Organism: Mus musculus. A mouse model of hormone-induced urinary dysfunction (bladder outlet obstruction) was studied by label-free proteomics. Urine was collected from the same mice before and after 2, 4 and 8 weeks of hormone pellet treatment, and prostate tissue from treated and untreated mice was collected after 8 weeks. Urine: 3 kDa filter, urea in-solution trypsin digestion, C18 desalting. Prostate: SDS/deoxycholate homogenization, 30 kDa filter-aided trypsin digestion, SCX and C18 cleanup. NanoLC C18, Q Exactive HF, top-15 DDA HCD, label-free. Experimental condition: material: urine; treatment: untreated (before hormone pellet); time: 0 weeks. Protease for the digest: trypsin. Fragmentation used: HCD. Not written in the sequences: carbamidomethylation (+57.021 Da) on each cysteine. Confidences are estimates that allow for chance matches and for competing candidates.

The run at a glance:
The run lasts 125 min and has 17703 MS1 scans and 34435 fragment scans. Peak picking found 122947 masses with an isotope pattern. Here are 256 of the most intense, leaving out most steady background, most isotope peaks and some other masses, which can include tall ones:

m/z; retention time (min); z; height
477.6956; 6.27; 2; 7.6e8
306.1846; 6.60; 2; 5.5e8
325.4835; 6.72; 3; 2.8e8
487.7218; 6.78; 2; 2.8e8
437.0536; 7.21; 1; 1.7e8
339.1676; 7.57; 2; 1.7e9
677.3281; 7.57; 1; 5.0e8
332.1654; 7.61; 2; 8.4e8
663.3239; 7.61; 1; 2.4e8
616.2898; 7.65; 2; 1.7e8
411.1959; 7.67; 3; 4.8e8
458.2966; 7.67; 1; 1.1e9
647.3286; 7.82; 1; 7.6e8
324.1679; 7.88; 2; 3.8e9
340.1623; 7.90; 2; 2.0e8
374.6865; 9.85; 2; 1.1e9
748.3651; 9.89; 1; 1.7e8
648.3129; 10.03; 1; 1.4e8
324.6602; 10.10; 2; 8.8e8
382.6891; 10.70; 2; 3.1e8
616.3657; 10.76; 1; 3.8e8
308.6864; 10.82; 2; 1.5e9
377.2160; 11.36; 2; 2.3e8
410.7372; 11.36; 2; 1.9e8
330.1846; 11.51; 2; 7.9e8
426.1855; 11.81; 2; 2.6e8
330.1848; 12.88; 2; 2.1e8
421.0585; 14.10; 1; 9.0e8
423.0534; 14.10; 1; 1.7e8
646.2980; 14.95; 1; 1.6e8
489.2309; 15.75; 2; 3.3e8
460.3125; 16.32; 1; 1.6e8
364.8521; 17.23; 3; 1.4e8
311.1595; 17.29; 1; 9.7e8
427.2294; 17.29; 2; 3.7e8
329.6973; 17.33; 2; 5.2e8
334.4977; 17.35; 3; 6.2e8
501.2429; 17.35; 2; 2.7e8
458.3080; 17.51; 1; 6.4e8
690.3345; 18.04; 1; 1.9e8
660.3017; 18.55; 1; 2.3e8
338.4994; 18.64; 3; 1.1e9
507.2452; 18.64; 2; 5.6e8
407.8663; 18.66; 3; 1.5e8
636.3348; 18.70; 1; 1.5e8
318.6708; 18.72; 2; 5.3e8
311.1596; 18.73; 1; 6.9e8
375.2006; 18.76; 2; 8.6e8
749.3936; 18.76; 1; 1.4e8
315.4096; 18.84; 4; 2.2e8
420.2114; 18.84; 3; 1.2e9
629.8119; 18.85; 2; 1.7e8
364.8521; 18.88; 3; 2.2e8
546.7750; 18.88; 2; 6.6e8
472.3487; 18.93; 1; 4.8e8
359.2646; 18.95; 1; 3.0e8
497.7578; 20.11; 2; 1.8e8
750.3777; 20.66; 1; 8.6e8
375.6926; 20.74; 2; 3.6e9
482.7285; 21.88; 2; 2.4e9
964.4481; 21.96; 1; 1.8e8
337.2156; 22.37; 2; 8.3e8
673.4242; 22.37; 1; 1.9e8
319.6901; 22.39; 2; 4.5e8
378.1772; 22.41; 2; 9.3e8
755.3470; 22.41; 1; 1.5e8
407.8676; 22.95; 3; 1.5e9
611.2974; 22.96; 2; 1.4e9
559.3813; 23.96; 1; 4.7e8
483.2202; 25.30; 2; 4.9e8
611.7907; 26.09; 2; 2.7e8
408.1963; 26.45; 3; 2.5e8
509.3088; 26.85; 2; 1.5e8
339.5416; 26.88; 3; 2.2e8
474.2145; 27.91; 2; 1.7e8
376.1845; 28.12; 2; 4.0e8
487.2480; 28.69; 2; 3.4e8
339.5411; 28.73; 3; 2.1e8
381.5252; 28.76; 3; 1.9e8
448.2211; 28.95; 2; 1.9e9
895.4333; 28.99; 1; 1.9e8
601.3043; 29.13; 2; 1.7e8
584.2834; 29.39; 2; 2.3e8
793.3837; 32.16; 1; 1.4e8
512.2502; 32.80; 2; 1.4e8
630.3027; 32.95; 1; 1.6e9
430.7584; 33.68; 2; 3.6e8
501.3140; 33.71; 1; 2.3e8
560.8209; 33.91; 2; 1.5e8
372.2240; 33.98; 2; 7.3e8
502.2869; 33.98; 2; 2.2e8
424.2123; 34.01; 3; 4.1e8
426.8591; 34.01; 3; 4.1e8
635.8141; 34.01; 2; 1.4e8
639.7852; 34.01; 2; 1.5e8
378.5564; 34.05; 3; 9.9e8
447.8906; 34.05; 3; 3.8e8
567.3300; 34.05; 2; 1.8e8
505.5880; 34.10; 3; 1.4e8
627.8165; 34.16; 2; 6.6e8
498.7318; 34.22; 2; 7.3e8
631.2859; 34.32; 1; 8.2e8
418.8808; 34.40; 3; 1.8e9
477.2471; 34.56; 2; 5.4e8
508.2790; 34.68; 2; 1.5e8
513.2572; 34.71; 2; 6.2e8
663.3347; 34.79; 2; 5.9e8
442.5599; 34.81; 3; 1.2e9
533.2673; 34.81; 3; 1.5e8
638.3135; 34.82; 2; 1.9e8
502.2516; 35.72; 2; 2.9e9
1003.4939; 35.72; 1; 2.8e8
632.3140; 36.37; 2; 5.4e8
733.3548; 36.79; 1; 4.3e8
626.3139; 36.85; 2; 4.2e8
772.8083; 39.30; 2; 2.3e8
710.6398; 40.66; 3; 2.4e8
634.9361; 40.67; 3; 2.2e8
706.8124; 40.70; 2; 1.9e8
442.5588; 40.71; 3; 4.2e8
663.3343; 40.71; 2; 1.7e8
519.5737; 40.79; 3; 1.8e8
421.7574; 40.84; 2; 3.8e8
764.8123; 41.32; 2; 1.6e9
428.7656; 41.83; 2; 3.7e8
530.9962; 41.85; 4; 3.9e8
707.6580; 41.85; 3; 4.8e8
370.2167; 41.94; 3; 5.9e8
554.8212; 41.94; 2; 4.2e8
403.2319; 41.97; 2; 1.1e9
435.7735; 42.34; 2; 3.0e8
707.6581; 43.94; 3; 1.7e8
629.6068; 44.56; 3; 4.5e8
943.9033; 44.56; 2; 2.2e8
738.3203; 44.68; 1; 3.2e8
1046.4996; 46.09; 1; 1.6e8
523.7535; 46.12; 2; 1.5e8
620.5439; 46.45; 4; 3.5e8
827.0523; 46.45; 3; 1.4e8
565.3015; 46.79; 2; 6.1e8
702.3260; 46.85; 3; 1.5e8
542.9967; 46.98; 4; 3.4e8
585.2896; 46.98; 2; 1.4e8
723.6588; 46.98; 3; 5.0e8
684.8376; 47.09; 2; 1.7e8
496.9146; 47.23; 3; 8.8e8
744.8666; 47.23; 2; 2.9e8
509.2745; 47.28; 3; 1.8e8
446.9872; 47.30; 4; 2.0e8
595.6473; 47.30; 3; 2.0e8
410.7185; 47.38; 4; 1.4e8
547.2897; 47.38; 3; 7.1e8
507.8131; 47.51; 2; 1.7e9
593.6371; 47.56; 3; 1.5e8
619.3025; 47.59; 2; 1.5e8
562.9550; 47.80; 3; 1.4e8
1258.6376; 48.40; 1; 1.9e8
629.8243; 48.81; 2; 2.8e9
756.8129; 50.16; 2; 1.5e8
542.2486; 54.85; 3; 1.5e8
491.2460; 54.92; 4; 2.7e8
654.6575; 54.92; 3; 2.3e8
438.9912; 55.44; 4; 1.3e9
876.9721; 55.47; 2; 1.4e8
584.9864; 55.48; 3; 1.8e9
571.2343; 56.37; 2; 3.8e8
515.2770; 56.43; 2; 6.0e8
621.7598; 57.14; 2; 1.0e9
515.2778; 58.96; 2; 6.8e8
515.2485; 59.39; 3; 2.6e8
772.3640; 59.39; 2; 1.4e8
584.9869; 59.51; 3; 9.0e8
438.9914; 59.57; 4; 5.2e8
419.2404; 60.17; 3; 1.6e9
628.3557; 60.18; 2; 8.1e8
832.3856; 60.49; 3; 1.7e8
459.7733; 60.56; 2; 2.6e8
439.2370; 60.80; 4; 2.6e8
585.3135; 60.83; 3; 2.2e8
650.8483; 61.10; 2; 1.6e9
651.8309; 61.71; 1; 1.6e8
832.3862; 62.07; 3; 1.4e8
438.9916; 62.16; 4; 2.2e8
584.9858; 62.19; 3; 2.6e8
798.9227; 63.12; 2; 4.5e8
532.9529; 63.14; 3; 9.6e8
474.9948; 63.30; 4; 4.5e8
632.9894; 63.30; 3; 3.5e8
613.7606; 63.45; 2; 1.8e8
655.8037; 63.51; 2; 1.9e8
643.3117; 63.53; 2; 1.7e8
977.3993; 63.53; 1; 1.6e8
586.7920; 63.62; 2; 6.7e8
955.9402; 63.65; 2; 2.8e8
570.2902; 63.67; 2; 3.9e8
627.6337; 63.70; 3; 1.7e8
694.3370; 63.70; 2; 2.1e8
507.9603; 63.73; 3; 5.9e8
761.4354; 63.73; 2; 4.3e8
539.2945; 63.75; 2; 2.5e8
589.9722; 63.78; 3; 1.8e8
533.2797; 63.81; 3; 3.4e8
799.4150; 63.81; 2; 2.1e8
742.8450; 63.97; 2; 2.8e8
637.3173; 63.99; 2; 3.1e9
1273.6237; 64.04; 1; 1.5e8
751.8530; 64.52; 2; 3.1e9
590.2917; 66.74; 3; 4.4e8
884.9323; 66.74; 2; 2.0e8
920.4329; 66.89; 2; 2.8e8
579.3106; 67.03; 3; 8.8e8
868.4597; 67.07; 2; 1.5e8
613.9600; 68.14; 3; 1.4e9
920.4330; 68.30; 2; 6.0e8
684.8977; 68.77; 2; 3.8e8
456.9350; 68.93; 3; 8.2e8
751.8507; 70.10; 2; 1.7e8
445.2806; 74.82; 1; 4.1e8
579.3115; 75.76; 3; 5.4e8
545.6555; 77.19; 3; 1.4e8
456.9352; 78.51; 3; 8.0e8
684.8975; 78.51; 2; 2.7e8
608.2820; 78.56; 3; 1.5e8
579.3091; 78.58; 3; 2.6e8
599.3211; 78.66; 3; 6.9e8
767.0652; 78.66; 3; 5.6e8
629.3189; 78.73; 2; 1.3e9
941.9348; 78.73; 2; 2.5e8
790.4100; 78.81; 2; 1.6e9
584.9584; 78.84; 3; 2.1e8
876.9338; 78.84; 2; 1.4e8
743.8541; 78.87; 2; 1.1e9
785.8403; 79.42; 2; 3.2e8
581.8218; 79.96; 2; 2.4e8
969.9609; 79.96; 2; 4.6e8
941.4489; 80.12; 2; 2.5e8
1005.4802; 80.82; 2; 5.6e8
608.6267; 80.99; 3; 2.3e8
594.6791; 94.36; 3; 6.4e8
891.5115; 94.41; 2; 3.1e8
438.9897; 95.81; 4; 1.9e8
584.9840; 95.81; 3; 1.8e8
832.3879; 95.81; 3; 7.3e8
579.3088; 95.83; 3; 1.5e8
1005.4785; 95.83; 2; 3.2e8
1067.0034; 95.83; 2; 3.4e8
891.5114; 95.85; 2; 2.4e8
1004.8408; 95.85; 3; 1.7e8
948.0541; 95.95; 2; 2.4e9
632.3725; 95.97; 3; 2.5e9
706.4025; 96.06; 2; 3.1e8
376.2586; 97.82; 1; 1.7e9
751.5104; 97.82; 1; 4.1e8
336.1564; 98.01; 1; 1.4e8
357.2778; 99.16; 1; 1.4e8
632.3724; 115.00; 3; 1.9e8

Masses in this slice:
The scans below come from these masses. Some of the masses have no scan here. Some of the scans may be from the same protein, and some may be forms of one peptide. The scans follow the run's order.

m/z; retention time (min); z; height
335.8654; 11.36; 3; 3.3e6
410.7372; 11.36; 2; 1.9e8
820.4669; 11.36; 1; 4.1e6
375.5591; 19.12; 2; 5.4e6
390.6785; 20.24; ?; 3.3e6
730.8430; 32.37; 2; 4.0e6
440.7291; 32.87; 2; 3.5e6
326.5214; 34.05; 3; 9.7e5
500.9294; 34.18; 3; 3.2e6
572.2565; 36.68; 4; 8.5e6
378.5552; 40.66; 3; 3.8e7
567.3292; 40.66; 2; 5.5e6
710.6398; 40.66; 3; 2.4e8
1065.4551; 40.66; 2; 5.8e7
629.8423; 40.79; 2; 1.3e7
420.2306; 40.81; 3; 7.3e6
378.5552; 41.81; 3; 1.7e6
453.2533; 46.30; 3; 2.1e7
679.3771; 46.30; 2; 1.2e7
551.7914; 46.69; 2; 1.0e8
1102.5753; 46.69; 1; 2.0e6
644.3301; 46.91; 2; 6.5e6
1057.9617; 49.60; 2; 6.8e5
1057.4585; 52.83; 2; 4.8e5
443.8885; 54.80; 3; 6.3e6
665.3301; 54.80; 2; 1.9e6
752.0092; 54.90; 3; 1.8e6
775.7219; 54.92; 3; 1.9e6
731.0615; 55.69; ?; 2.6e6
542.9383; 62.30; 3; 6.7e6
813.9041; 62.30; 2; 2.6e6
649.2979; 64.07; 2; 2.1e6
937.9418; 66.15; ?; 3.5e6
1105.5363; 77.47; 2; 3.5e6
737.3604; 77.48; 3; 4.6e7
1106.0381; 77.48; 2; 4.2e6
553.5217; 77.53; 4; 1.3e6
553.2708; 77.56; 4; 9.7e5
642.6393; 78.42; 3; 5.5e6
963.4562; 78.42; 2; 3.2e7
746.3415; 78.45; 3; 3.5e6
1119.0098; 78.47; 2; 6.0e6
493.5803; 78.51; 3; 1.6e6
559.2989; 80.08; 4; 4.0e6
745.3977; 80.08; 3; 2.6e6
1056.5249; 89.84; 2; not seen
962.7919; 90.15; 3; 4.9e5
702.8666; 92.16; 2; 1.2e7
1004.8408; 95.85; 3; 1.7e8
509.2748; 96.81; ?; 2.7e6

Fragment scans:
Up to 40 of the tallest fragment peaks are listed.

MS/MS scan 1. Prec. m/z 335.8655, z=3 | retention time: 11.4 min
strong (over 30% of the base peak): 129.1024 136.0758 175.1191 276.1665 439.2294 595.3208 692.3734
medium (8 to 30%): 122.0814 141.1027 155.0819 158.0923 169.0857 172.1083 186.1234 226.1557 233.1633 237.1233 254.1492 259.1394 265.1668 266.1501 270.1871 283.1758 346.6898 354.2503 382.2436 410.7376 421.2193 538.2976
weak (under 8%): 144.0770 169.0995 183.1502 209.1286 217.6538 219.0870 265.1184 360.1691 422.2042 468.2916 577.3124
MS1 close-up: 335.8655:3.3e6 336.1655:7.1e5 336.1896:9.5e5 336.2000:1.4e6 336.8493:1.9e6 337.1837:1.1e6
Putative peptide: GKKPGVYTR (99%)
Annotated peaks: y3 = 439.2294; y2 = 276.1665; imm Y = 136.0758; y6 = 692.3734; y1 = 175.1191; y5 = 595.3208; internal PG = 155.0819; internal KPG = 283.1758; y2-NH3 = 259.1394; internal KKP = 354.2503; internal PGV = 254.1492; internal KP = 226.1557; y1-NH3 = 158.0923; internal KPGV = 382.2436; y6^2 = 346.6898; y4 = 538.2976; y3-H2O = 421.2193; y7^2 = 410.7376; internal YT-CO = 237.1233; b2 = 186.1234; y3-NH3 = 422.2042; b2-NH3 = 169.0995; y5-H2O = 577.3124; b5 = 468.2916; internal YT = 265.1184

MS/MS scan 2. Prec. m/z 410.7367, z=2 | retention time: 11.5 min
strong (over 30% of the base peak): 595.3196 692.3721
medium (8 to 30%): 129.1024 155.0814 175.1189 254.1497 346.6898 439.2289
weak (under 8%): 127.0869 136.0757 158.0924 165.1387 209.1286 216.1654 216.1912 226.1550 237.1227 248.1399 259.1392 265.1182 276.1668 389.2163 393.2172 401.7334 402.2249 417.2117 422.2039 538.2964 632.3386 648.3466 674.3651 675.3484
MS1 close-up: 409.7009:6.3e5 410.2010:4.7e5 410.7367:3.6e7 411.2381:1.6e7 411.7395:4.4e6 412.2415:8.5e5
Compared with scan 1, the neutral mass is about 185.12 Da lighter. Shared peaks include scan 1's y1, y2, y3, y4, y5, y6 and y6^2.
Putative peptide: KPGVYTR (99%)
Annotated peaks: y6 = 692.3721; y5 = 595.3196; y6^2 = 346.6898; y1 = 175.1189; internal PG = 155.0814; y3 = 439.2289; internal PGV = 254.1497; y4 = 538.2964; y6-NH3 = 675.3484; b2 = 226.1550; y2-NH3 = 259.1392; y3-NH3 = 422.2039; precursor-NH3^2 = 402.2249; b2-NH3 = 209.1286; precursor-H2O^2 = 401.7334; imm Y = 136.0757; internal PGVY = 417.2117; y2 = 276.1668; y6-H2O = 674.3651; internal YT = 265.1182; y1-NH3 = 158.0924; internal PG-CO = 127.0869; internal YT-CO = 237.1227

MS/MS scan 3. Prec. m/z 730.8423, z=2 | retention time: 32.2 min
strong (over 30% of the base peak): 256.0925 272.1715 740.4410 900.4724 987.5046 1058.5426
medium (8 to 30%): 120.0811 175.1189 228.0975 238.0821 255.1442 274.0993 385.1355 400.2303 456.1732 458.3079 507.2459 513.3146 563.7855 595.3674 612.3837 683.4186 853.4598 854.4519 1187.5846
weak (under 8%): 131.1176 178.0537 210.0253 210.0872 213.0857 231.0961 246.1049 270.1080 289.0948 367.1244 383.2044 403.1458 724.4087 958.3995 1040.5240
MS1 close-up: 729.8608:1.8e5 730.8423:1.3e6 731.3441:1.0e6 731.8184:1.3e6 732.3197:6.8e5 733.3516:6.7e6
Putative peptide: DGTEASCGAVIQPR (99%)
Annotated peaks: y9 = 987.5046; y7 = 740.4410; y10 = 1058.5426; y8 = 900.4724; y2 = 272.1715; b3-H2O = 256.0925; y4 = 513.3146; y5 = 612.3837; y3 = 400.2303; y1 = 175.1189; b4-H2O = 385.1355; y6 = 683.4186; b5-H2O = 456.1732; y11 = 1187.5846; y2-NH3 = 255.1442; internal CGA = 289.0948; b4 = 403.1458; y3-NH3 = 383.2044; y10-H2O = 1040.5240; internal TE = 231.0961; internal TE-H2O = 213.0857

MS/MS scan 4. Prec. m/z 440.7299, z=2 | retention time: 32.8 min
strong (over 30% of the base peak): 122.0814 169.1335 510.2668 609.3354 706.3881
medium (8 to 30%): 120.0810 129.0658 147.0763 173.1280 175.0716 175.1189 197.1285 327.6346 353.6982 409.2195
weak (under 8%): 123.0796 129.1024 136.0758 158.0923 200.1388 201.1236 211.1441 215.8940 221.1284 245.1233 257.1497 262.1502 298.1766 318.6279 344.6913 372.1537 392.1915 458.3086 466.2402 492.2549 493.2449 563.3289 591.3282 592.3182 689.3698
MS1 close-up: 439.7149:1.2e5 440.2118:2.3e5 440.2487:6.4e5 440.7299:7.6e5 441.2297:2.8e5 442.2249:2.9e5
Putative peptide: SSPVTFSR (99%)
Annotated peaks: y4 = 510.2668; internal PV-CO = 169.1335; y5 = 609.3354; y6 = 706.3881; a2 = 147.0763; y1 = 175.1189; internal PV = 197.1285; imm F = 120.0810; y3 = 409.2195; y6^2 = 353.6982; b2 = 175.0716; internal VT-CO = 173.1280; y2-NH3 = 245.1233; y5-H2O = 591.3282; internal VT = 201.1236; y1-NH3 = 158.0923; y6-H2O^2 = 344.6913; internal PVT = 298.1766; y2 = 262.1502; y4-H2O = 492.2549; y4-NH3 = 493.2449; y3-NH3 = 392.1915

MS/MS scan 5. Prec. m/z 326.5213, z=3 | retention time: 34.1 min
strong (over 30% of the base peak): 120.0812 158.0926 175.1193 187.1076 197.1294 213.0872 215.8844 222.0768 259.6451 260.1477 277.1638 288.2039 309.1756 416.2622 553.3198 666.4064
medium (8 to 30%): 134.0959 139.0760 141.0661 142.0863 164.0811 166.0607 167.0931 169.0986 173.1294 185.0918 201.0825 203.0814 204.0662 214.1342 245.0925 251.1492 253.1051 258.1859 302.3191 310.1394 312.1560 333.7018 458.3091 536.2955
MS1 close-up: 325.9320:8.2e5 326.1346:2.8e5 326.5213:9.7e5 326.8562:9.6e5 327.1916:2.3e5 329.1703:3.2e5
Putative peptide: PDVLHQLR (99%)
Annotated peaks: y1 = 175.1193; y3 = 416.2622; y4 = 553.3198; y2 = 288.2039; y1-NH3 = 158.0926; y5 = 666.4064; y4^2 = 277.1638; b2 = 213.0872; b3 = 312.1560; internal LH = 251.1492; a2 = 185.0918; y4-NH3 = 536.2955

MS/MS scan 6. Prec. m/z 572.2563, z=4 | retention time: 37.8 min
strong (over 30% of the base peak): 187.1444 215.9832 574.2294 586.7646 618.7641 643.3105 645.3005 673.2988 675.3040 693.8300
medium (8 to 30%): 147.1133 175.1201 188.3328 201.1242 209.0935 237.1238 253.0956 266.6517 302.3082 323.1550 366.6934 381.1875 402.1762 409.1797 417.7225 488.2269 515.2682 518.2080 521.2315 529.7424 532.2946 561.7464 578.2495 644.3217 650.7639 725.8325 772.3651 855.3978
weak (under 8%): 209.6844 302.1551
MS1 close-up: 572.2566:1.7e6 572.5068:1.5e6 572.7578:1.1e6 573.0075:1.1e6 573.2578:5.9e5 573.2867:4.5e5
Putative peptide: TYHDGVVTINM[Oxidation]M[Oxidation]CAESNRR (90%)
Annotated peaks: y10-CH4SO^2 = 618.7641; b6 = 673.2988; b5 = 574.2294; a6 = 645.3005; y10^2 = 650.7639; b8-H2O = 855.3978; b7 = 772.3651; a2 = 237.1238; b3 = 402.1762; y6^2 = 366.6934; y1 = 175.1201; y4-NH3 = 515.2682; y5-NH3 = 644.3217; y4^2 = 266.6517; y4 = 532.2946

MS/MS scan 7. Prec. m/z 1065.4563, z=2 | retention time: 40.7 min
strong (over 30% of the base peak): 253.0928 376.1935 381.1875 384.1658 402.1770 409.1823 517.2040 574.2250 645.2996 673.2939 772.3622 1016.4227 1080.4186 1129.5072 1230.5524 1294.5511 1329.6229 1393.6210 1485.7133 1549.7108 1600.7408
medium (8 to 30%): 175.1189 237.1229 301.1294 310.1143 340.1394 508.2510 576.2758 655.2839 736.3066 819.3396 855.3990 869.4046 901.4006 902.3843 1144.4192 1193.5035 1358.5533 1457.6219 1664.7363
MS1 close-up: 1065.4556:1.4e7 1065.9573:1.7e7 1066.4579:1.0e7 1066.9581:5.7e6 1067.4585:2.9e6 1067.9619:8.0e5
Relative to scan 6, this peptide measures about 156.10 Da lighter. Recurring here: scan 6's b3, b5, b6, b7 and y1. Shifted by that mass: that scan's y4 to 376.1935 (y3 here).
Putative peptide: TYHDGVVTINM[Oxidation]M[Oxidation]CAESNR (99%)
Annotated peaks: internal HD = 253.0928; b6 = 673.2939; b11-NH3 = 1230.5524; b3 = 402.1770; y11-CH4SO = 1294.5511; y12-CH4SO = 1393.6210; b5 = 574.2250; a6 = 645.2996; internal HDGV = 409.1823; b4 = 517.2040; y9-CH4SO = 1080.4186; b7 = 772.3622; y3 = 376.1935; b3-H2O = 384.1658; y14-CH4SO = 1549.7108; y15-CH4SO = 1664.7363; b6-H2O = 655.2839; b8-H2O = 855.3990; y10-CH4SO = 1193.5035; a2 = 237.1229; internal HDG = 310.1143; y1 = 175.1189; y11 = 1358.5533; y6 = 736.3066; y7-CH4SO = 819.3396; y9 = 1144.4192; internal YH = 301.1294; y5 = 576.2758; y12 = 1457.6219

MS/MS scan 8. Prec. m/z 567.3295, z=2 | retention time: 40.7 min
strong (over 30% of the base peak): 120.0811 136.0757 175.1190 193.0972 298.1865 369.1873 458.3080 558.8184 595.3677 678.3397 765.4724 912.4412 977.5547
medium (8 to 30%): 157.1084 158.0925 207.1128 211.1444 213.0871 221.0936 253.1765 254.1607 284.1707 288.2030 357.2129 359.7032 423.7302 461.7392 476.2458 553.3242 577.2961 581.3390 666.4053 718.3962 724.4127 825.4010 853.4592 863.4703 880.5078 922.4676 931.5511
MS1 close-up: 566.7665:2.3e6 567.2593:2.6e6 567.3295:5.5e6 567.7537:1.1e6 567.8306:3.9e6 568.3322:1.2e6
Relative to scan 5, the neutral mass is about 156.10 Da heavier. Shared peaks include that scan's y1, y2, y4 and y5. Shifted by that mass: that scan's b2 to 369.1873 (b3 here).
Putative peptide: RPDVLHQLR (99%)
Annotated peaks: y1 = 175.1190; precursor-NH3^2 = 558.8184; y6 = 765.4724; y8 = 977.5547; b3 = 369.1873; y1-H2O = 157.1084; b6 = 718.3962; y7-NH3 = 863.4703; y2 = 288.2030; b7^2 = 423.7302; y1-NH3 = 158.0925; b5 = 581.3390; y7 = 880.5078; y4 = 553.3242; b2 = 254.1607; b6^2 = 359.7032; y5 = 666.4053; internal PD = 213.0871

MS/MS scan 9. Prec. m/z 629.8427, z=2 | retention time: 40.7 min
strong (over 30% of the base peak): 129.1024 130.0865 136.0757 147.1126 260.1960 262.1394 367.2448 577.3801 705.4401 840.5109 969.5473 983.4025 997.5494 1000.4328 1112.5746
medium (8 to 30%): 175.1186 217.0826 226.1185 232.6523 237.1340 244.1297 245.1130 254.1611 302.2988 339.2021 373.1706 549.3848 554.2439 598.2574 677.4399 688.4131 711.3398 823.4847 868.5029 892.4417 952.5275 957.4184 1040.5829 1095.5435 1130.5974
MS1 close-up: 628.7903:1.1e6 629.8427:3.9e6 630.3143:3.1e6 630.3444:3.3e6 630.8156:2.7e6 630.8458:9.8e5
Putative peptide: RPLPLQYEDK (99%)
Annotated peaks: y1 = 147.1126; y2 = 262.1394; b6 = 705.4401; imm Y = 136.0757; y1-H2O = 129.1024; y1-NH3 = 130.0865; a8 = 969.5473; a7 = 840.5109; b5 = 577.3801; b9 = 1112.5746; b3 = 367.2448; b8 = 997.5494; y3-H2O = 373.1706; a5 = 549.3848; b7 = 868.5029; y2-NH3 = 245.1130; y4 = 554.2439; y7 = 892.4417; internal PLQ = 339.2021; b9-NH3 = 1095.5435; b2 = 254.1611; b2-NH3 = 237.1340; y2-H2O = 244.1297; b6-NH3 = 688.4131

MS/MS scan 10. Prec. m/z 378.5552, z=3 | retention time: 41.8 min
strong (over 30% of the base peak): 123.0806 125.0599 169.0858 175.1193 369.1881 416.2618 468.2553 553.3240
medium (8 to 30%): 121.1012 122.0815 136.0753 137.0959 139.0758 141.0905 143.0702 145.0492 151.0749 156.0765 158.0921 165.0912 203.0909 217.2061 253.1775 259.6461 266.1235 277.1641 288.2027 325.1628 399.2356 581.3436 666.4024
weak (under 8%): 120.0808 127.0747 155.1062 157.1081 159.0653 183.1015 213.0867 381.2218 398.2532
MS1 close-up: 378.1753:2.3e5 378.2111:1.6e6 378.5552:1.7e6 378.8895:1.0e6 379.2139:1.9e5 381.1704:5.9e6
Same neutral mass as scan 8, at another charge. Recurring here: that scan's b3, b5, y1, y2, y4 and y5.
Putative peptide: RPDVLHQLR (99%)
Annotated peaks: b3 = 369.1881; y4 = 553.3240; b4 = 468.2553; y3 = 416.2618; y1 = 175.1193; b5 = 581.3436; y4^2 = 277.1641; y2 = 288.2027; y1-NH3 = 158.0921; y3-NH3 = 399.2356; y5 = 666.4024; internal HQ = 266.1235; y1-H2O = 157.1081; y3-H2O = 398.2532; internal PD = 213.0867

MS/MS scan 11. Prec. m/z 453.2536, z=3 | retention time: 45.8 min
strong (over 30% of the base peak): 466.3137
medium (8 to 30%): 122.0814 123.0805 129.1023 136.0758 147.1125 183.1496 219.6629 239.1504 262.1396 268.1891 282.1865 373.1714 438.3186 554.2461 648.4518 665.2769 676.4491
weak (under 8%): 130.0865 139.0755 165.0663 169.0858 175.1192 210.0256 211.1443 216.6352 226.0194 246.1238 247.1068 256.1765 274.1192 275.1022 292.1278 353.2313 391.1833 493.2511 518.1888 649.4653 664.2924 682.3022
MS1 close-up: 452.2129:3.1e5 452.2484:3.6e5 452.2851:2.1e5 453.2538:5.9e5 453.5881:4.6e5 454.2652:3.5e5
Against scan 9, the neutral mass is about 99.07 Da heavier. The peaks in common include scan 9's y1, y2 and y4. Shifted by that mass: that scan's b2 to 353.2313 (b3 here), b3 to 466.3137 (b4 here), b5 to 676.4491 (b6 here).
Putative peptide: VRPLPLQYEDK (99%)
Annotated peaks: b4 = 466.3137; a4 = 438.3186; y2 = 262.1396; y4 = 554.2461; a6 = 648.4518; y5-NH3 = 665.2769; b5^2 = 282.1865; imm Y = 136.0758; y1-H2O = 129.1023; y3-H2O = 373.1714; y1 = 147.1125; b2-NH3 = 239.1504; b6 = 676.4491; internal PL-CO = 183.1496; y1-NH3 = 130.0865; b2 = 256.1765; y5-H2O = 664.2924; y3 = 391.1833; internal PL = 211.1443; y5 = 682.3022; b3 = 353.2313; internal QY = 292.1278

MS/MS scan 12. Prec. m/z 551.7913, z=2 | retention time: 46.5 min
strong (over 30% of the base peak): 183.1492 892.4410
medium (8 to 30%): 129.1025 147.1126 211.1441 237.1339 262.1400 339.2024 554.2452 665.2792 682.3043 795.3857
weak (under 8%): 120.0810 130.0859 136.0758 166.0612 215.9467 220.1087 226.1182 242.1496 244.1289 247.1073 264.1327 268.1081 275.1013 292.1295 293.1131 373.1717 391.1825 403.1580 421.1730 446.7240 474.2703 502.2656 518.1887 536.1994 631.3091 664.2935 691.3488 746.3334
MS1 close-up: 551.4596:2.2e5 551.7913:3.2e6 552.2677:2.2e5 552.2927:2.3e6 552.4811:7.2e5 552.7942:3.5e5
Relative to scan 9, the neutral mass is about 156.10 Da lighter. Shared peaks include that scan's y1, y2, y4 and y7. Shifted by that mass: scan 9's b3 to 211.1441 (b2 here).
Putative peptide: PLPLQYEDK (99%)
Annotated peaks: a2 = 183.1492; y7 = 892.4410; internal PLQ = 339.2024; b2 = 211.1441; y4 = 554.2452; y2 = 262.1400; y6 = 795.3857; y5-NH3 = 665.2792; y1-H2O = 129.1025; y1 = 147.1126; y5 = 682.3043; y5-H2O = 664.2935; y3-H2O = 373.1717; internal PLQY = 502.2656; y1-NH3 = 130.0859; y3 = 391.1825; y7^2 = 446.7240; internal LQ = 242.1496; internal PLQYED = 746.3334; internal PLQYE = 631.3091; y2-H2O = 244.1289; internal QYED = 536.1994; internal QY-CO = 264.1327; internal QYE = 421.1730; internal YE = 293.1131; internal QY = 292.1295; internal QYE-H2O = 403.1580; internal YE-H2O = 275.1013; imm Y = 136.0758

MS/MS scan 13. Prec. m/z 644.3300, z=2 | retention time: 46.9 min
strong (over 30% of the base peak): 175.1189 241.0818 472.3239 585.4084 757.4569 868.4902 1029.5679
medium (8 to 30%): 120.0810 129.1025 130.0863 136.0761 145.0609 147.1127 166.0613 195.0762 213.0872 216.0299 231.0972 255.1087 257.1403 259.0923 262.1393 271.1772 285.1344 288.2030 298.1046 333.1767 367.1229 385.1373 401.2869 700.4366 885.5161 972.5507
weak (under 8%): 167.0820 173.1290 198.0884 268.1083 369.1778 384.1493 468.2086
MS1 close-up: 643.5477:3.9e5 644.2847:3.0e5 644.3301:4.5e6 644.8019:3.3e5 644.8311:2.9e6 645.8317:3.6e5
Putative peptide: EEGSQGDIALIR (99%)
Annotated peaks: y7 = 757.4569; y5 = 585.4084; y1 = 175.1189; b2-H2O = 241.0818; y10 = 1029.5679; y4 = 472.3239; y8-NH3 = 868.4902; y8 = 885.5161; a2 = 231.0972; y3 = 401.2869; y2 = 288.2030; y6 = 700.4366; internal GS = 145.0609; y9 = 972.5507; b3-H2O = 298.1046; y2-NH3 = 271.1772; b2 = 259.0923; b4-H2O = 385.1373

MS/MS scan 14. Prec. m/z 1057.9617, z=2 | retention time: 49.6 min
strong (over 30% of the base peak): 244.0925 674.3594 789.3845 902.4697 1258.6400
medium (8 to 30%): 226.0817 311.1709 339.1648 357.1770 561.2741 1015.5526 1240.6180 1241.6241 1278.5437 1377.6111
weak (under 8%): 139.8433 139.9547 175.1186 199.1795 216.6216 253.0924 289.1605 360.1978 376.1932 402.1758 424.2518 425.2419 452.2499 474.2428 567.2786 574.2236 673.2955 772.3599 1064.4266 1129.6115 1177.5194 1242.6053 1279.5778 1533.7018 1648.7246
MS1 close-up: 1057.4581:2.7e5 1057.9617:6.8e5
Putative peptide: TYHDGVVTINM[Oxidation]MCAESNR as its M+1 isotope (60%); or TYHDGVVTINMM[Oxidation]CAESNR as its M+1 isotope (30%)
The fragments leave the site open.
Annotated peaks under the best match: y1 = 175.1186; b3 = 402.1758; y14-CH4SO = 1533.7018; b5 = 574.2236; y9-CH4SO = 1064.4266; b7 = 772.3599; b6 = 673.2955; y3 = 376.1932; y2 = 289.1605

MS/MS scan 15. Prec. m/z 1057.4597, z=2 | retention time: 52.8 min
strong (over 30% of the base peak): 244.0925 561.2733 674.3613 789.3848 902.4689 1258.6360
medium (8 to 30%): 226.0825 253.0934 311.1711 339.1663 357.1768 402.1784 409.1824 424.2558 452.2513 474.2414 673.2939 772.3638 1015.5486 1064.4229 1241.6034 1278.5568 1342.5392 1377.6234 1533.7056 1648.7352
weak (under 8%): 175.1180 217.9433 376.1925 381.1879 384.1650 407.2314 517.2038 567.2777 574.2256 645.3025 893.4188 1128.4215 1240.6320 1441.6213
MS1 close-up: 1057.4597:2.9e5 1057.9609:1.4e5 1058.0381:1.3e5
Putative peptide: TYHDGVVTINM[Oxidation]MCAESNR (50%); or TYHDGVVTINMM[Oxidation]CAESNR (40%)
The fragments leave the site open.
Annotated peaks under the best match: y11-CH4SO = 1278.5568; y12-CH4SO = 1377.6234; b3 = 402.1784; b6 = 673.2939; y9-CH4SO = 1064.4229; y15-CH4SO = 1648.7352; b7 = 772.3638; y14-CH4SO = 1533.7056; y11 = 1342.5392; y1 = 175.1180; y12 = 1441.6213; b3-H2O = 384.1650; a6 = 645.3025; y3 = 376.1925; b5 = 574.2256; y9 = 1128.4215; b4 = 517.2038

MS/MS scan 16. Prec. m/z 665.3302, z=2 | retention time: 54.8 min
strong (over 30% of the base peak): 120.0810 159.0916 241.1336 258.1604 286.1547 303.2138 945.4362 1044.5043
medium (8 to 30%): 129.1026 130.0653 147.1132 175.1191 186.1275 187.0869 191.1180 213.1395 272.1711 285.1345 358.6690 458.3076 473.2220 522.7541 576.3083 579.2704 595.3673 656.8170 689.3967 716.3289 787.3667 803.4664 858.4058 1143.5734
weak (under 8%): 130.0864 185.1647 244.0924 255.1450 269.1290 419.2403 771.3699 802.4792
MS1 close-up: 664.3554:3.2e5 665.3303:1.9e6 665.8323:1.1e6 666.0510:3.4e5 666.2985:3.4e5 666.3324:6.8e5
Putative peptide: WVVSAAHCFPR (99%)
Annotated peaks: a2 = 258.1604; y9 = 1044.5043; y8 = 945.4362; imm F = 120.0810; b2 = 286.1547; imm W = 159.0916; y1 = 175.1191; y5 = 716.3289; y6 = 787.3667; y7 = 858.4058; y4 = 579.2704; y10 = 1143.5734; y2 = 272.1711; y5^2 = 358.6690; y8^2 = 473.2220; y9^2 = 522.7541; precursor-NH3^2 = 656.8170; y2-NH3 = 255.1450; y3 = 419.2403

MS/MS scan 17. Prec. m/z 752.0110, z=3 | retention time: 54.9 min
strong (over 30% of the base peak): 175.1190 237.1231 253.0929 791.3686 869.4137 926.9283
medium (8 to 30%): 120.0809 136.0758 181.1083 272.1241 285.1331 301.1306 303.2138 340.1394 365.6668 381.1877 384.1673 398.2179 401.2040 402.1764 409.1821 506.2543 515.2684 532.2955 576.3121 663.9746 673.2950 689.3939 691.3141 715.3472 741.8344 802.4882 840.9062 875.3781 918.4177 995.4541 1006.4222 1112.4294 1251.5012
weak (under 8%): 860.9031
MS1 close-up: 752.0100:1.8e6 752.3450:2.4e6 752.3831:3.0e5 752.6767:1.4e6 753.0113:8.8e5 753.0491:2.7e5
Relative to scan 6, the neutral mass is about 31.98 Da lighter. Recurring here: scan 6's b3, b6, y1 and y4.
Putative peptide: TYHDGVVTINMMCAESNRR (99%)
Annotated peaks: y15^2 = 869.4137; y16^2 = 926.9283; internal HD = 253.0929; a2 = 237.1231; y13^2 = 791.3686; y1 = 175.1190; y12^2 = 741.8344; b3 = 402.1764; y17^3 = 663.9746; y10-NH3 = 1251.5012; y7-NH3 = 875.3781; y17^2 = 995.4541; internal DGV = 272.1241; y8-NH3 = 1006.4222; imm Y = 136.0758; internal HDGV = 409.1821; y11^2 = 691.3141; internal YH = 301.1306; y4-NH3 = 515.2684; y16-NH3^2 = 918.4177; y14^2 = 840.9062; b3-H2O = 384.1673; y4 = 532.2955; b6 = 673.2950; y6-NH3 = 715.3472; y15-NH3^2 = 860.9031

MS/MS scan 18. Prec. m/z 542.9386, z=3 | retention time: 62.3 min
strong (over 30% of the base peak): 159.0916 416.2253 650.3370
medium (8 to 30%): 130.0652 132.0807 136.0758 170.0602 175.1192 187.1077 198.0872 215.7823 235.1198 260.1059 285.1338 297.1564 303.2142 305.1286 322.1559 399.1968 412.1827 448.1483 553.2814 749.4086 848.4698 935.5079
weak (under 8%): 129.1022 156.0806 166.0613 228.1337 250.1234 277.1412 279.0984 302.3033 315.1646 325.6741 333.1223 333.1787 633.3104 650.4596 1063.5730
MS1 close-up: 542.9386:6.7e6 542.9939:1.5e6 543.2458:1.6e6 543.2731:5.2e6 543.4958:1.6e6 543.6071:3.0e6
Putative peptide: WYDVQSVVPHPGSR (99%)
Annotated peaks: y6 = 650.3370; y4 = 416.2253; imm W = 159.0916; y7 = 749.4086; y9 = 935.5079; internal SV = 187.1077; internal PH = 235.1198; y4-NH3 = 399.1968; a2 = 322.1559; y8 = 848.4698; imm Y = 136.0758; y1 = 175.1192; internal VQS-H2O = 297.1564; y5 = 553.2814; y6^2 = 325.6741; y6-NH3 = 633.3104; internal VQS = 315.1646; internal VQ = 228.1337; y5^2 = 277.1412; y10 = 1063.5730; internal YD = 279.0984

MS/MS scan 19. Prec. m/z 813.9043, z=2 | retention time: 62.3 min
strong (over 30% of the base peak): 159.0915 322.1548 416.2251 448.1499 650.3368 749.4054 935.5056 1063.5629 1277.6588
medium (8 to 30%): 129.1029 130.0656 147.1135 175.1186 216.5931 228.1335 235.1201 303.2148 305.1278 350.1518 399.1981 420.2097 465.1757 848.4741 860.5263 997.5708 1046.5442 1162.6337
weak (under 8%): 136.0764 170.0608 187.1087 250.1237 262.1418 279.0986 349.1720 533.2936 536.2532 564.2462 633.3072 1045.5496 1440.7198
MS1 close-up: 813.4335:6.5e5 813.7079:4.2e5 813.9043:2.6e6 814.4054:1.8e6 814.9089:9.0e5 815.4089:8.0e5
The same neutral mass as scan 18, at another charge and at about the same time. Shared peaks include that scan's y1, y4, y6, y7, y8, y9 and y10.
Putative peptide: WYDVQSVVPHPGSR (99%)
Annotated peaks: y6 = 650.3368; y9 = 935.5056; y4 = 416.2251; y7 = 749.4054; y10 = 1063.5629; y12 = 1277.6588; imm W = 159.0915; a2 = 322.1548; b3 = 465.1757; y8 = 848.4741; y11 = 1162.6337; y4-NH3 = 399.1981; y10-NH3 = 1046.5442; y1 = 175.1186; internal VQ = 228.1335; b2 = 350.1518; internal PH = 235.1201; y10-H2O = 1045.5496; imm Y = 136.0764; b4 = 564.2462; internal YD = 279.0986; y6-NH3 = 633.3072; y13 = 1440.7198; internal SV = 187.1087; y5-NH3 = 536.2532

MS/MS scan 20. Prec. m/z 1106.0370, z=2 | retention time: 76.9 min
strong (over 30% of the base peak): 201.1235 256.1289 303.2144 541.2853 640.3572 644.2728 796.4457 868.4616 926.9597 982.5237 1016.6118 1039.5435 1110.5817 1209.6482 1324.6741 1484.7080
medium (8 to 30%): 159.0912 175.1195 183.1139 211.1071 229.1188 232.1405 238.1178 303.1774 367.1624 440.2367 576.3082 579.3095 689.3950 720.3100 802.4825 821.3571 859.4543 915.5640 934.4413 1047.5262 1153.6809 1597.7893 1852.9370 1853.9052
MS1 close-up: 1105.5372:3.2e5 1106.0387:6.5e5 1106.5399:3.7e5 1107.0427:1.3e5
Putative peptide: EVEPGTLCDVAGWGVVTHAGR as its M+1 isotope (99%)
Annotated peaks: y11 = 1110.5817; y10 = 1039.5435; y8 = 796.4457; y14 = 1484.7080; y18^2 = 926.9597; y12 = 1209.6482; y5 = 541.2853; internal PGTLCD = 644.2728; y13 = 1324.6741; internal PGT = 256.1289; y6 = 640.3572; a2 = 201.1235; y9 = 982.5237; y4 = 440.2367; y1 = 175.1195; y3 = 303.1774; y15 = 1597.7893; internal PGT-H2O = 238.1178; y2 = 232.1405; b2 = 229.1188; imm W = 159.0912; b2-H2O = 211.1071

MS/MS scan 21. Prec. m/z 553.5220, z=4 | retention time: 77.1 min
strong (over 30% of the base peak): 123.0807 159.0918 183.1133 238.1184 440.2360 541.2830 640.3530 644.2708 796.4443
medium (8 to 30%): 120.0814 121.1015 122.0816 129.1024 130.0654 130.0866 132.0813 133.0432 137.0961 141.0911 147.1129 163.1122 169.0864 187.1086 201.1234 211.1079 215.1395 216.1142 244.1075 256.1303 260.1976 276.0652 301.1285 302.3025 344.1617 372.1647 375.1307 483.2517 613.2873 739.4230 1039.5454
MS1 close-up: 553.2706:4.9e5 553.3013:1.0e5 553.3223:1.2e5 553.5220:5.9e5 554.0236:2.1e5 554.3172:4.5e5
Putative peptide: EVEPGTLCDVAGWGVVTHAGR as its M+1 isotope (90%)
Annotated peaks: y8 = 796.4443; y6 = 640.3530; imm W = 159.0918; y5 = 541.2830; internal PGTLCD = 644.2708; internal PGT-H2O = 238.1184; y4 = 440.2360; a2 = 201.1234; b2-H2O = 211.1079; internal CD = 276.0652; internal GW = 244.1075; y7 = 739.4230; imm C(cam) = 133.0432; internal PGT = 256.1303; b6 = 613.2873; y9-NH3^2 = 483.2517; internal GWG = 301.1285; y10 = 1039.5454; internal GW-CO = 216.1142; internal TL = 215.1395; internal AGWG = 372.1647

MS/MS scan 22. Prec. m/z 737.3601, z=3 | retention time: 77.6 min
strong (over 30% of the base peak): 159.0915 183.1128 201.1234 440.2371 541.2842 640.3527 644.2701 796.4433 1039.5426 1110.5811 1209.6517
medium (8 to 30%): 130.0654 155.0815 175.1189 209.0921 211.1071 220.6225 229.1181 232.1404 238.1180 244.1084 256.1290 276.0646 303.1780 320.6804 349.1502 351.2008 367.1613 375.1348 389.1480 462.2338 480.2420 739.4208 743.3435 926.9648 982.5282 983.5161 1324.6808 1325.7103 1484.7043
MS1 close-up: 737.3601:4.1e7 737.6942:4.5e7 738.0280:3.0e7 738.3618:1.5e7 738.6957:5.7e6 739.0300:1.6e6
Putative peptide: EVEPGTLCDVAGWGVVTHAGR (99%)
Annotated peaks: y8 = 796.4433; a2 = 201.1234; y10 = 1039.5426; y11 = 1110.5811; y6 = 640.3527; y5 = 541.2842; imm W = 159.0915; y4 = 440.2371; internal PGTLCD = 644.2701; y12 = 1209.6517; b2 = 229.1181; internal PGT = 256.1290; b2-H2O = 211.1071; y9 = 982.5282; y3 = 303.1780; internal PGT-H2O = 238.1180; internal CD = 276.0646; y14 = 1484.7043; y13 = 1324.6808; y7 = 739.4208; internal PG = 155.0815; internal CDV = 375.1348; y2 = 232.1404; internal LCD = 389.1480; y4^2 = 220.6225; y1 = 175.1189; internal GW = 244.1084; y6^2 = 320.6804; y18^2 = 926.9648

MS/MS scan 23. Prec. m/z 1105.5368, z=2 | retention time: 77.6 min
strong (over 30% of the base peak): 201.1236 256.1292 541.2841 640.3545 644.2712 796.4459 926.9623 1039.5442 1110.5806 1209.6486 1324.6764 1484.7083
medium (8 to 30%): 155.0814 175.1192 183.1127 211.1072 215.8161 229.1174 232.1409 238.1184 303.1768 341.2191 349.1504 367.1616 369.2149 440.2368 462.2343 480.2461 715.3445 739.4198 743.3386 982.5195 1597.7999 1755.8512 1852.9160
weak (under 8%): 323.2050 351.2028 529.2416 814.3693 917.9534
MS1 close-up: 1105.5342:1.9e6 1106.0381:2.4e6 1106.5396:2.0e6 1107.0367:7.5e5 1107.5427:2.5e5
Same neutral mass as scan 22, at another charge and at about the same time. Recurring here: that scan's y8, y9, y10, y11, y12, y13, y14 and y18^2.
Putative peptide: EVEPGTLCDVAGWGVVTHAGR (99%)
Annotated peaks: y11 = 1110.5806; y10 = 1039.5442; y14 = 1484.7083; y8 = 796.4459; y12 = 1209.6486; internal PGTLCD = 644.2712; y13 = 1324.6764; y5 = 541.2841; y18^2 = 926.9623; a2 = 201.1236; y6 = 640.3545; internal PGT = 256.1292; y4 = 440.2368; y9 = 982.5195; internal PGT-H2O = 238.1184; y2 = 232.1409; y15 = 1597.7999; y3 = 303.1768; y18 = 1852.9160; b2 = 229.1174; internal PGTL = 369.2149; y17 = 1755.8512; b2-H2O = 211.1072; y7 = 739.4198; y1 = 175.1192; internal PG = 155.0814; internal PGTLC = 529.2416; y18-H2O^2 = 917.9534

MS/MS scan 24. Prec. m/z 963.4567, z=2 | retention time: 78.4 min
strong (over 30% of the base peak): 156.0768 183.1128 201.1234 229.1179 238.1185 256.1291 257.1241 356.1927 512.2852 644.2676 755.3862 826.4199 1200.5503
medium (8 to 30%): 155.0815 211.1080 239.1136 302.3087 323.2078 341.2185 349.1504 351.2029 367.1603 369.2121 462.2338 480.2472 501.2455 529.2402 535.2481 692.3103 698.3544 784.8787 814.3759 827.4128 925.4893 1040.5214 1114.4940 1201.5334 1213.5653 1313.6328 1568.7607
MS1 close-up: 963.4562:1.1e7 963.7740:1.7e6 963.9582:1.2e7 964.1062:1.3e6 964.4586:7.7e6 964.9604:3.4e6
Against scan 22, this peptide measures about 284.16 Da lighter. The peaks in common include scan 22's b2. Moved by the same mass: that scan's y4 to 156.0768 (y1 here), y5 to 257.1241 (y2 here), y6 to 356.1927 (y3 here), y8 to 512.2852 (y5 here), y9 to 698.3544 (y6 here).
Putative peptide: EVEPGTLCDVAGWGVVTH (99%)
Annotated peaks: y1 = 156.0768; y2 = 257.1241; a2 = 201.1234; y8 = 826.4199; internal PGT = 256.1291; y7 = 755.3862; y3 = 356.1927; internal PGT-H2O = 238.1185; internal PGTLCD = 644.2676; y11 = 1200.5503; b2 = 229.1179; y5 = 512.2852; y2-H2O = 239.1136; y9 = 925.4893; y12 = 1313.6328; y10 = 1040.5214; y15 = 1568.7607; b2-H2O = 211.1080; internal PG = 155.0815; y15^2 = 784.8787; y6 = 698.3544; internal PGTLC = 529.2402; internal PGTL = 369.2121

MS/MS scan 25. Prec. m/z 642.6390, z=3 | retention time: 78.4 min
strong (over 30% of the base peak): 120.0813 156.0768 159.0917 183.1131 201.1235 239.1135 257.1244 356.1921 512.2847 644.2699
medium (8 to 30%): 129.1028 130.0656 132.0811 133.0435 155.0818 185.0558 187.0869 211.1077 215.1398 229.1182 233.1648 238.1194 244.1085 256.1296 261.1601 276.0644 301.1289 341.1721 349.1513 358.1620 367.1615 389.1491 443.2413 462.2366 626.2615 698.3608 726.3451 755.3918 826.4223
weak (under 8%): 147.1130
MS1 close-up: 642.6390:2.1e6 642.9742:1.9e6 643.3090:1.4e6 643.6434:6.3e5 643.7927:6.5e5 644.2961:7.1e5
Same neutral mass as scan 24, in a different charge state and at about the same time. Recurring here: that scan's b2, y1, y2, y3, y5, y6, y7 and y8.
Putative peptide: EVEPGTLCDVAGWGVVTH (99%)
Annotated peaks: y1 = 156.0768; internal PGTLCD = 644.2699; y2 = 257.1244; imm W = 159.0917; a2 = 201.1235; y5 = 512.2847; y3 = 356.1921; y2-H2O = 239.1135; b2-H2O = 211.1077; internal CD = 276.0644; internal PGT-H2O = 238.1194; y8 = 826.4223; y7 = 755.3918; internal GW = 244.1085; internal PGT = 256.1296; b2 = 229.1182; internal GWG = 301.1289; y6 = 698.3608; b3 = 358.1620; imm C(cam) = 133.0435; internal TL = 215.1398; internal PG = 155.0818; internal LCD = 389.1491

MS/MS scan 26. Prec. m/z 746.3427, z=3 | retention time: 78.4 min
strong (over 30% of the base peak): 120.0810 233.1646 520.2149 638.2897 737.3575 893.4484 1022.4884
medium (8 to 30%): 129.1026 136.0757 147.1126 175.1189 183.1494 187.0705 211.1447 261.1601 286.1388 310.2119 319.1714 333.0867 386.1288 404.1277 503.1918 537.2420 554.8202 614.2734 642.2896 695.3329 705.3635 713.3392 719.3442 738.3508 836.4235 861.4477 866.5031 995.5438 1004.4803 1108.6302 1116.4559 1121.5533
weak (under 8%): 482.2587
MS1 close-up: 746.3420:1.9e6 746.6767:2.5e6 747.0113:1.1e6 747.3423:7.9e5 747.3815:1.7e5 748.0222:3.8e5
Putative peptide: GDSGSPLVCGDAVEGVVTW[Dioxidation]GSR (90%)
Annotated peaks: y6 = 737.3575; y5 = 638.2897; y8 = 893.4484; y9 = 1022.4884; y4-NH3 = 520.2149; internal CGD = 333.0867; y4 = 537.2420; internal PL = 211.1447; b8 = 713.3392; y3 = 319.1714; y7 = 836.4235; internal PL-CO = 183.1494; y1 = 175.1189; internal PLVCGD = 642.2896; y10 = 1121.5533; y9-H2O = 1004.4803; b8-H2O = 695.3329; internal PLV = 310.2119; b5-H2O = 386.1288; y6-H2O = 719.3442; internal DAV = 286.1388; b7 = 614.2734; internal DA = 187.0705; b12 = 1116.4559

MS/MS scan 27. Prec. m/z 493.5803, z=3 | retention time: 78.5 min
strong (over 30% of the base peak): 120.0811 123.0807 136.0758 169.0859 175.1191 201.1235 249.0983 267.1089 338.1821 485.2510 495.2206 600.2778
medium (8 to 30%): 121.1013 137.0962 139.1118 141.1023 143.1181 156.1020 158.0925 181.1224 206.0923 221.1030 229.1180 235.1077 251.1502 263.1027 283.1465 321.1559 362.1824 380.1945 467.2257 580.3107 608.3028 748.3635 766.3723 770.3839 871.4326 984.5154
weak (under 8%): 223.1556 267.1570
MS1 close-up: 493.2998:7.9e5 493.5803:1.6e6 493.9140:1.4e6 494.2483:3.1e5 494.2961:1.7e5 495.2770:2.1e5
Putative peptide: DIEHLTGLDFYR (99%)
Annotated peaks: a2 = 201.1235; y4 = 600.2778; y3 = 485.2510; y1 = 175.1191; internal EH = 267.1089; imm F = 120.0811; y2 = 338.1821; internal EH-H2O = 249.0983; b4 = 495.2206; imm Y = 136.0758; y7 = 871.4326; y2-NH3 = 321.1559; b7 = 766.3723; y6 = 770.3839; internal IEH = 380.1945; internal DF-CO = 235.1077; y8 = 984.5154; internal HL = 251.1502; b7-H2O = 748.3635; b5 = 608.3028; a4 = 467.2257; y1-NH3 = 158.0925; internal IEH-H2O = 362.1824; a5 = 580.3107; b2 = 229.1180; internal DF = 263.1027; internal HL-CO = 223.1556

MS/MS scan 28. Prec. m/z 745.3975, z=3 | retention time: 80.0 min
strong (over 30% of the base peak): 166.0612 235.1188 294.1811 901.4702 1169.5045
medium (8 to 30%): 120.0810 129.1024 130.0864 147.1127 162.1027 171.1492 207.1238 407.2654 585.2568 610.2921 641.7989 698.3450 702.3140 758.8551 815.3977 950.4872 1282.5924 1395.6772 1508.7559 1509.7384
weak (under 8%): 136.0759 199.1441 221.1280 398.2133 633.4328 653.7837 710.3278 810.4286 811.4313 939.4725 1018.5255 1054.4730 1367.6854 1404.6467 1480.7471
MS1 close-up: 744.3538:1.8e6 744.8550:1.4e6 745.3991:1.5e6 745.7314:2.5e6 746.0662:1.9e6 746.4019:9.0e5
Putative peptide: VVPHPGSRPDSLEDDLILFK (90%)
Annotated peaks: y16^2 = 901.4702; y2 = 294.1811; imm F = 120.0810; a2 = 171.1492; y3 = 407.2654; y1 = 147.1127; y1-H2O = 129.1024; internal PGSRPD = 610.2921; y1-NH3 = 130.0864; b2 = 199.1441; y5 = 633.4328; y18^2 = 1018.5255; internal PGSR = 398.2133

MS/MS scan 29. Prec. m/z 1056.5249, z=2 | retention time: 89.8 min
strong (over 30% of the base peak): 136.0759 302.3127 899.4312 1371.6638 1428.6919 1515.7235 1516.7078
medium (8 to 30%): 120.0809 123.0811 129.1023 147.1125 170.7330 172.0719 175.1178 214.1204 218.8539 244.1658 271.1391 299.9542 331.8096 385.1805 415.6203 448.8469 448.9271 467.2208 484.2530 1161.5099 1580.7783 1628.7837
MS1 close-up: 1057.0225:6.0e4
Putative peptide: NGVNVISGPIFDYNYNGLR (99%)
Annotated peaks: y13 = 1515.7235; imm Y = 136.0759; y7 = 899.4312; y12 = 1428.6919; y11 = 1371.6638; y14 = 1628.7837; b3 = 271.1391; y9 = 1161.5099; b5 = 484.2530; b4 = 385.1805; b2 = 172.0719; y1 = 175.1178; imm F = 120.0809; b5-NH3 = 467.2208

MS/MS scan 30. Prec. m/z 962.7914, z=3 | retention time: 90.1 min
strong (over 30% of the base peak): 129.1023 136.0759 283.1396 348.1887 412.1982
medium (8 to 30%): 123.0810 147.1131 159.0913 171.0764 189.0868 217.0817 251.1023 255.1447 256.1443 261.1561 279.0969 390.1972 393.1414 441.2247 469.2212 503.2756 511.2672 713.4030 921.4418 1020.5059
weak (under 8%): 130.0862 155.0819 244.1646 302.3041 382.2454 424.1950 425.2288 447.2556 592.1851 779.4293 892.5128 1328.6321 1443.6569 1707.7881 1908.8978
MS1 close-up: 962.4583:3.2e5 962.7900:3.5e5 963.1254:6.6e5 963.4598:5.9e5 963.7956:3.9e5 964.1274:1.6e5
Putative peptide: PGQWPWQVSITYDGNHVCGGSLVSNK (90%)
Annotated peaks: b3 = 283.1396; internal QWP = 412.1982; imm Y = 136.0759; y3 = 348.1887; y1-H2O = 129.1023; b4 = 469.2212; a4 = 441.2247; y9 = 921.4418; y1 = 147.1131; a3 = 255.1447; imm W = 159.0913; internal PWQV = 511.2672; y2 = 261.1561; internal YD = 279.0969; y10 = 1020.5059; internal YD-CO = 251.1023; y16 = 1707.7881; y14 = 1443.6569; y13 = 1328.6321; y1-NH3 = 130.0862; b2 = 155.0819; y4 = 447.2556

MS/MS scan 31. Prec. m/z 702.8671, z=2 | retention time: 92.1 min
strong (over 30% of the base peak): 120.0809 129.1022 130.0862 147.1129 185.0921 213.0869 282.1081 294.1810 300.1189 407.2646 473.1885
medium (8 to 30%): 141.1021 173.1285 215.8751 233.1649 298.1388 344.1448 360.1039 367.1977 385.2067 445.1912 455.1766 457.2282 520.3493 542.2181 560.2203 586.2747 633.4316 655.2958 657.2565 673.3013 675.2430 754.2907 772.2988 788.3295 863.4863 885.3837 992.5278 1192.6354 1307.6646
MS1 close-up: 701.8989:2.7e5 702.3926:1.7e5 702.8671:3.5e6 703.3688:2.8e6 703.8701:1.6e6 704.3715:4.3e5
Compared with scan 28, the neutral mass is about 829.45 Da lighter. Shared peaks include that scan's y1, y2, y3 and y5.
Putative peptide: PDSLEDDLILFK (99%)
Annotated peaks: b2 = 213.0869; b3 = 300.1189; y2 = 294.1810; a2 = 185.0921; y3 = 407.2646; y1 = 147.1129; imm F = 120.0809; y1-H2O = 129.1022; b3-H2O = 282.1081; internal LEDD = 473.1885; y1-NH3 = 130.0862; b7 = 772.2988; internal DDL = 344.1448; y8 = 992.5278; y4 = 520.3493; internal EDD = 360.1039; internal DSLE = 445.1912; y11 = 1307.6646; y10 = 1192.6354; y7 = 863.4863; internal DDLI = 457.2282; b8 = 885.3837; y5 = 633.4316; b7-H2O = 754.2907

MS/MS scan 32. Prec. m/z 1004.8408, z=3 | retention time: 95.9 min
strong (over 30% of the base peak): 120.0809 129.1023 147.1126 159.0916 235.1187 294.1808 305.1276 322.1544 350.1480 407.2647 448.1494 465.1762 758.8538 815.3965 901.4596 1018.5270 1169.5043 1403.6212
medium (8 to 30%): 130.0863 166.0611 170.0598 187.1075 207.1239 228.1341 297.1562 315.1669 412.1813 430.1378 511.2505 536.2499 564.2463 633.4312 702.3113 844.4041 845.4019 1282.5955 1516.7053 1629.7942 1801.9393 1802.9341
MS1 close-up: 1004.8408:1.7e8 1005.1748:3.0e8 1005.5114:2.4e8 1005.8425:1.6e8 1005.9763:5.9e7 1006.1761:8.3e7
Relative to scan 28, this peptide measures about 778.33 Da heavier. Shared peaks include that scan's y1, y2, y3, y5, y16^2 and y18^2.
Putative peptide: WYDVQSVVPHPGSRPDSLEDDLILFK (90%)
Annotated peaks: y2 = 294.1808; b3 = 465.1762; imm W = 159.0916; a2 = 322.1544; internal PH = 235.1187; y3 = 407.2647; y1 = 147.1126; y1-H2O = 129.1023; y18^2 = 1018.5270; y16^2 = 901.4596; b2 = 350.1480; imm F = 120.0809; y1-NH3 = 130.0863; y16 13C = 1802.9341; internal PH-CO = 207.1239; internal SV = 187.1075; y5 = 633.4312; internal VQS-H2O = 297.1562; y16 = 1801.9393; a4 = 536.2499; internal VQS = 315.1669; b4 = 564.2463; internal VQ = 228.1341

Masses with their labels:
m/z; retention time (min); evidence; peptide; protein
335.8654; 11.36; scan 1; GKKPGVYTR; Cfd
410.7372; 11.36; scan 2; KPGVYTR; Cfd (or a close relative)
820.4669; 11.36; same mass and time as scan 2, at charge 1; KPGVYTR; Cfd (or a close relative)
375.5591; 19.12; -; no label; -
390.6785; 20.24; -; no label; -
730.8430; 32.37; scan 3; DGTEASCGAVIQPR; Prss8
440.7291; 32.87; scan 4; SSPVTFSR; Prss8
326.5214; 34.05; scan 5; PDVLHQLR; Cfd
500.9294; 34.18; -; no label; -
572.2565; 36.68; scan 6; TYHDGVVTINM[Oxidation]M[Oxidation]CAESNRR; Cfd
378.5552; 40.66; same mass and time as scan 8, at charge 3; RPDVLHQLR; Cfd
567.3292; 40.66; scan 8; RPDVLHQLR; Cfd
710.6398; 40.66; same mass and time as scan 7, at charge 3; TYHDGVVTINM[Oxidation]M[Oxidation]CAESNR; Cfd
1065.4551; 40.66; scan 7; TYHDGVVTINM[Oxidation]M[Oxidation]CAESNR; Cfd
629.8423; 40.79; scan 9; RPLPLQYEDK; Cfd
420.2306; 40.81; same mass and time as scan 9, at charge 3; RPLPLQYEDK; Cfd
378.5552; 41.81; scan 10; RPDVLHQLR; Cfd
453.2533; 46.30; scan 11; VRPLPLQYEDK; Cfd
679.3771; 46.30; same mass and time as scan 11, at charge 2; VRPLPLQYEDK; Cfd
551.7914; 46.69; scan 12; PLPLQYEDK; Cfd
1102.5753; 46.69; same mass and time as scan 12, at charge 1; PLPLQYEDK; Cfd
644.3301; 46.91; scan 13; EEGSQGDIALIR; a variant or close relative of Prss8
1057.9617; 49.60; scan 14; TYHDGVVTINM[Oxidation]MCAESNR as its M+1 isotope (site uncertain); Cfd
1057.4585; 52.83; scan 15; TYHDGVVTINM[Oxidation]MCAESNR (site uncertain); Cfd
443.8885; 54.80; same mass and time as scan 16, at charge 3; WVVSAAHCFPR; Prss8
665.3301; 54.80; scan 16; WVVSAAHCFPR; Prss8
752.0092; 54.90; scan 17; TYHDGVVTINMMCAESNRR; Cfd
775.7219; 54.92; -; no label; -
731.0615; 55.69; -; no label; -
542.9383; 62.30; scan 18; WYDVQSVVPHPGSR; Cfd
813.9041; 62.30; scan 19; WYDVQSVVPHPGSR; Cfd
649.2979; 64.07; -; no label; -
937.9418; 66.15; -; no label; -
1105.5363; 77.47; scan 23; EVEPGTLCDVAGWGVVTHAGR; Cfd
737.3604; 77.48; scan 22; EVEPGTLCDVAGWGVVTHAGR; Cfd
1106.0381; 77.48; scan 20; EVEPGTLCDVAGWGVVTHAGR as its M+1 isotope; Cfd
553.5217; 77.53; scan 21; EVEPGTLCDVAGWGVVTHAGR as its M+1 isotope; Cfd
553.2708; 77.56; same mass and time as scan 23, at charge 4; EVEPGTLCDVAGWGVVTHAGR; Cfd
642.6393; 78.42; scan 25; EVEPGTLCDVAGWGVVTH; Cfd
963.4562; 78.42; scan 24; EVEPGTLCDVAGWGVVTH; Cfd
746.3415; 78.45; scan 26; GDSGSPLVCGDAVEGVVTW[Dioxidation]GSR; Cfd
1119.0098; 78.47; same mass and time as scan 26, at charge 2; GDSGSPLVCGDAVEGVVTW[Dioxidation]GSR; Cfd
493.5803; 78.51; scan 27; DIEHLTGLDFYR; Enpp2
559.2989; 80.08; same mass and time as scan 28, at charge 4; VVPHPGSRPDSLEDDLILFK; Cfd
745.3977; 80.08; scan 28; VVPHPGSRPDSLEDDLILFK; Cfd
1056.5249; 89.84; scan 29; NGVNVISGPIFDYNYNGLR; Enpp2
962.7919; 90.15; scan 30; PGQWPWQVSITYDGNHVCGGSLVSNK; Prss8
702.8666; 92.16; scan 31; PDSLEDDLILFK; Cfd
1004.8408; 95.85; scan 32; WYDVQSVVPHPGSRPDSLEDDLILFK; Cfd
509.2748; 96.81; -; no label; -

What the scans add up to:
- Scans 1, 2, 5, 6, 7, 8, 9, 10, 11, 12, 14, 15, 17, 18, 19, 20, 21, 22, 23, 24, 25, 26, 28, 31 and 32: 16 peptides of Complement factor D (Cfd, P03953). These scans cover residues 95-120, 131-171, 184-202, 207-228 and 233-241 of its 259 residues. 1 of the peptides could also come from a close relative.
- Scans 3, 4, 13, 16 and 30: 5 peptides of Prostasin (Prss8, Q9ESD1) or of its close relatives.
- Scans 27 and 29: 2 peptides of Autotaxin (Enpp2, Q9R1E6). These scans cover residues 728-746 and 828-839 of its 862 residues.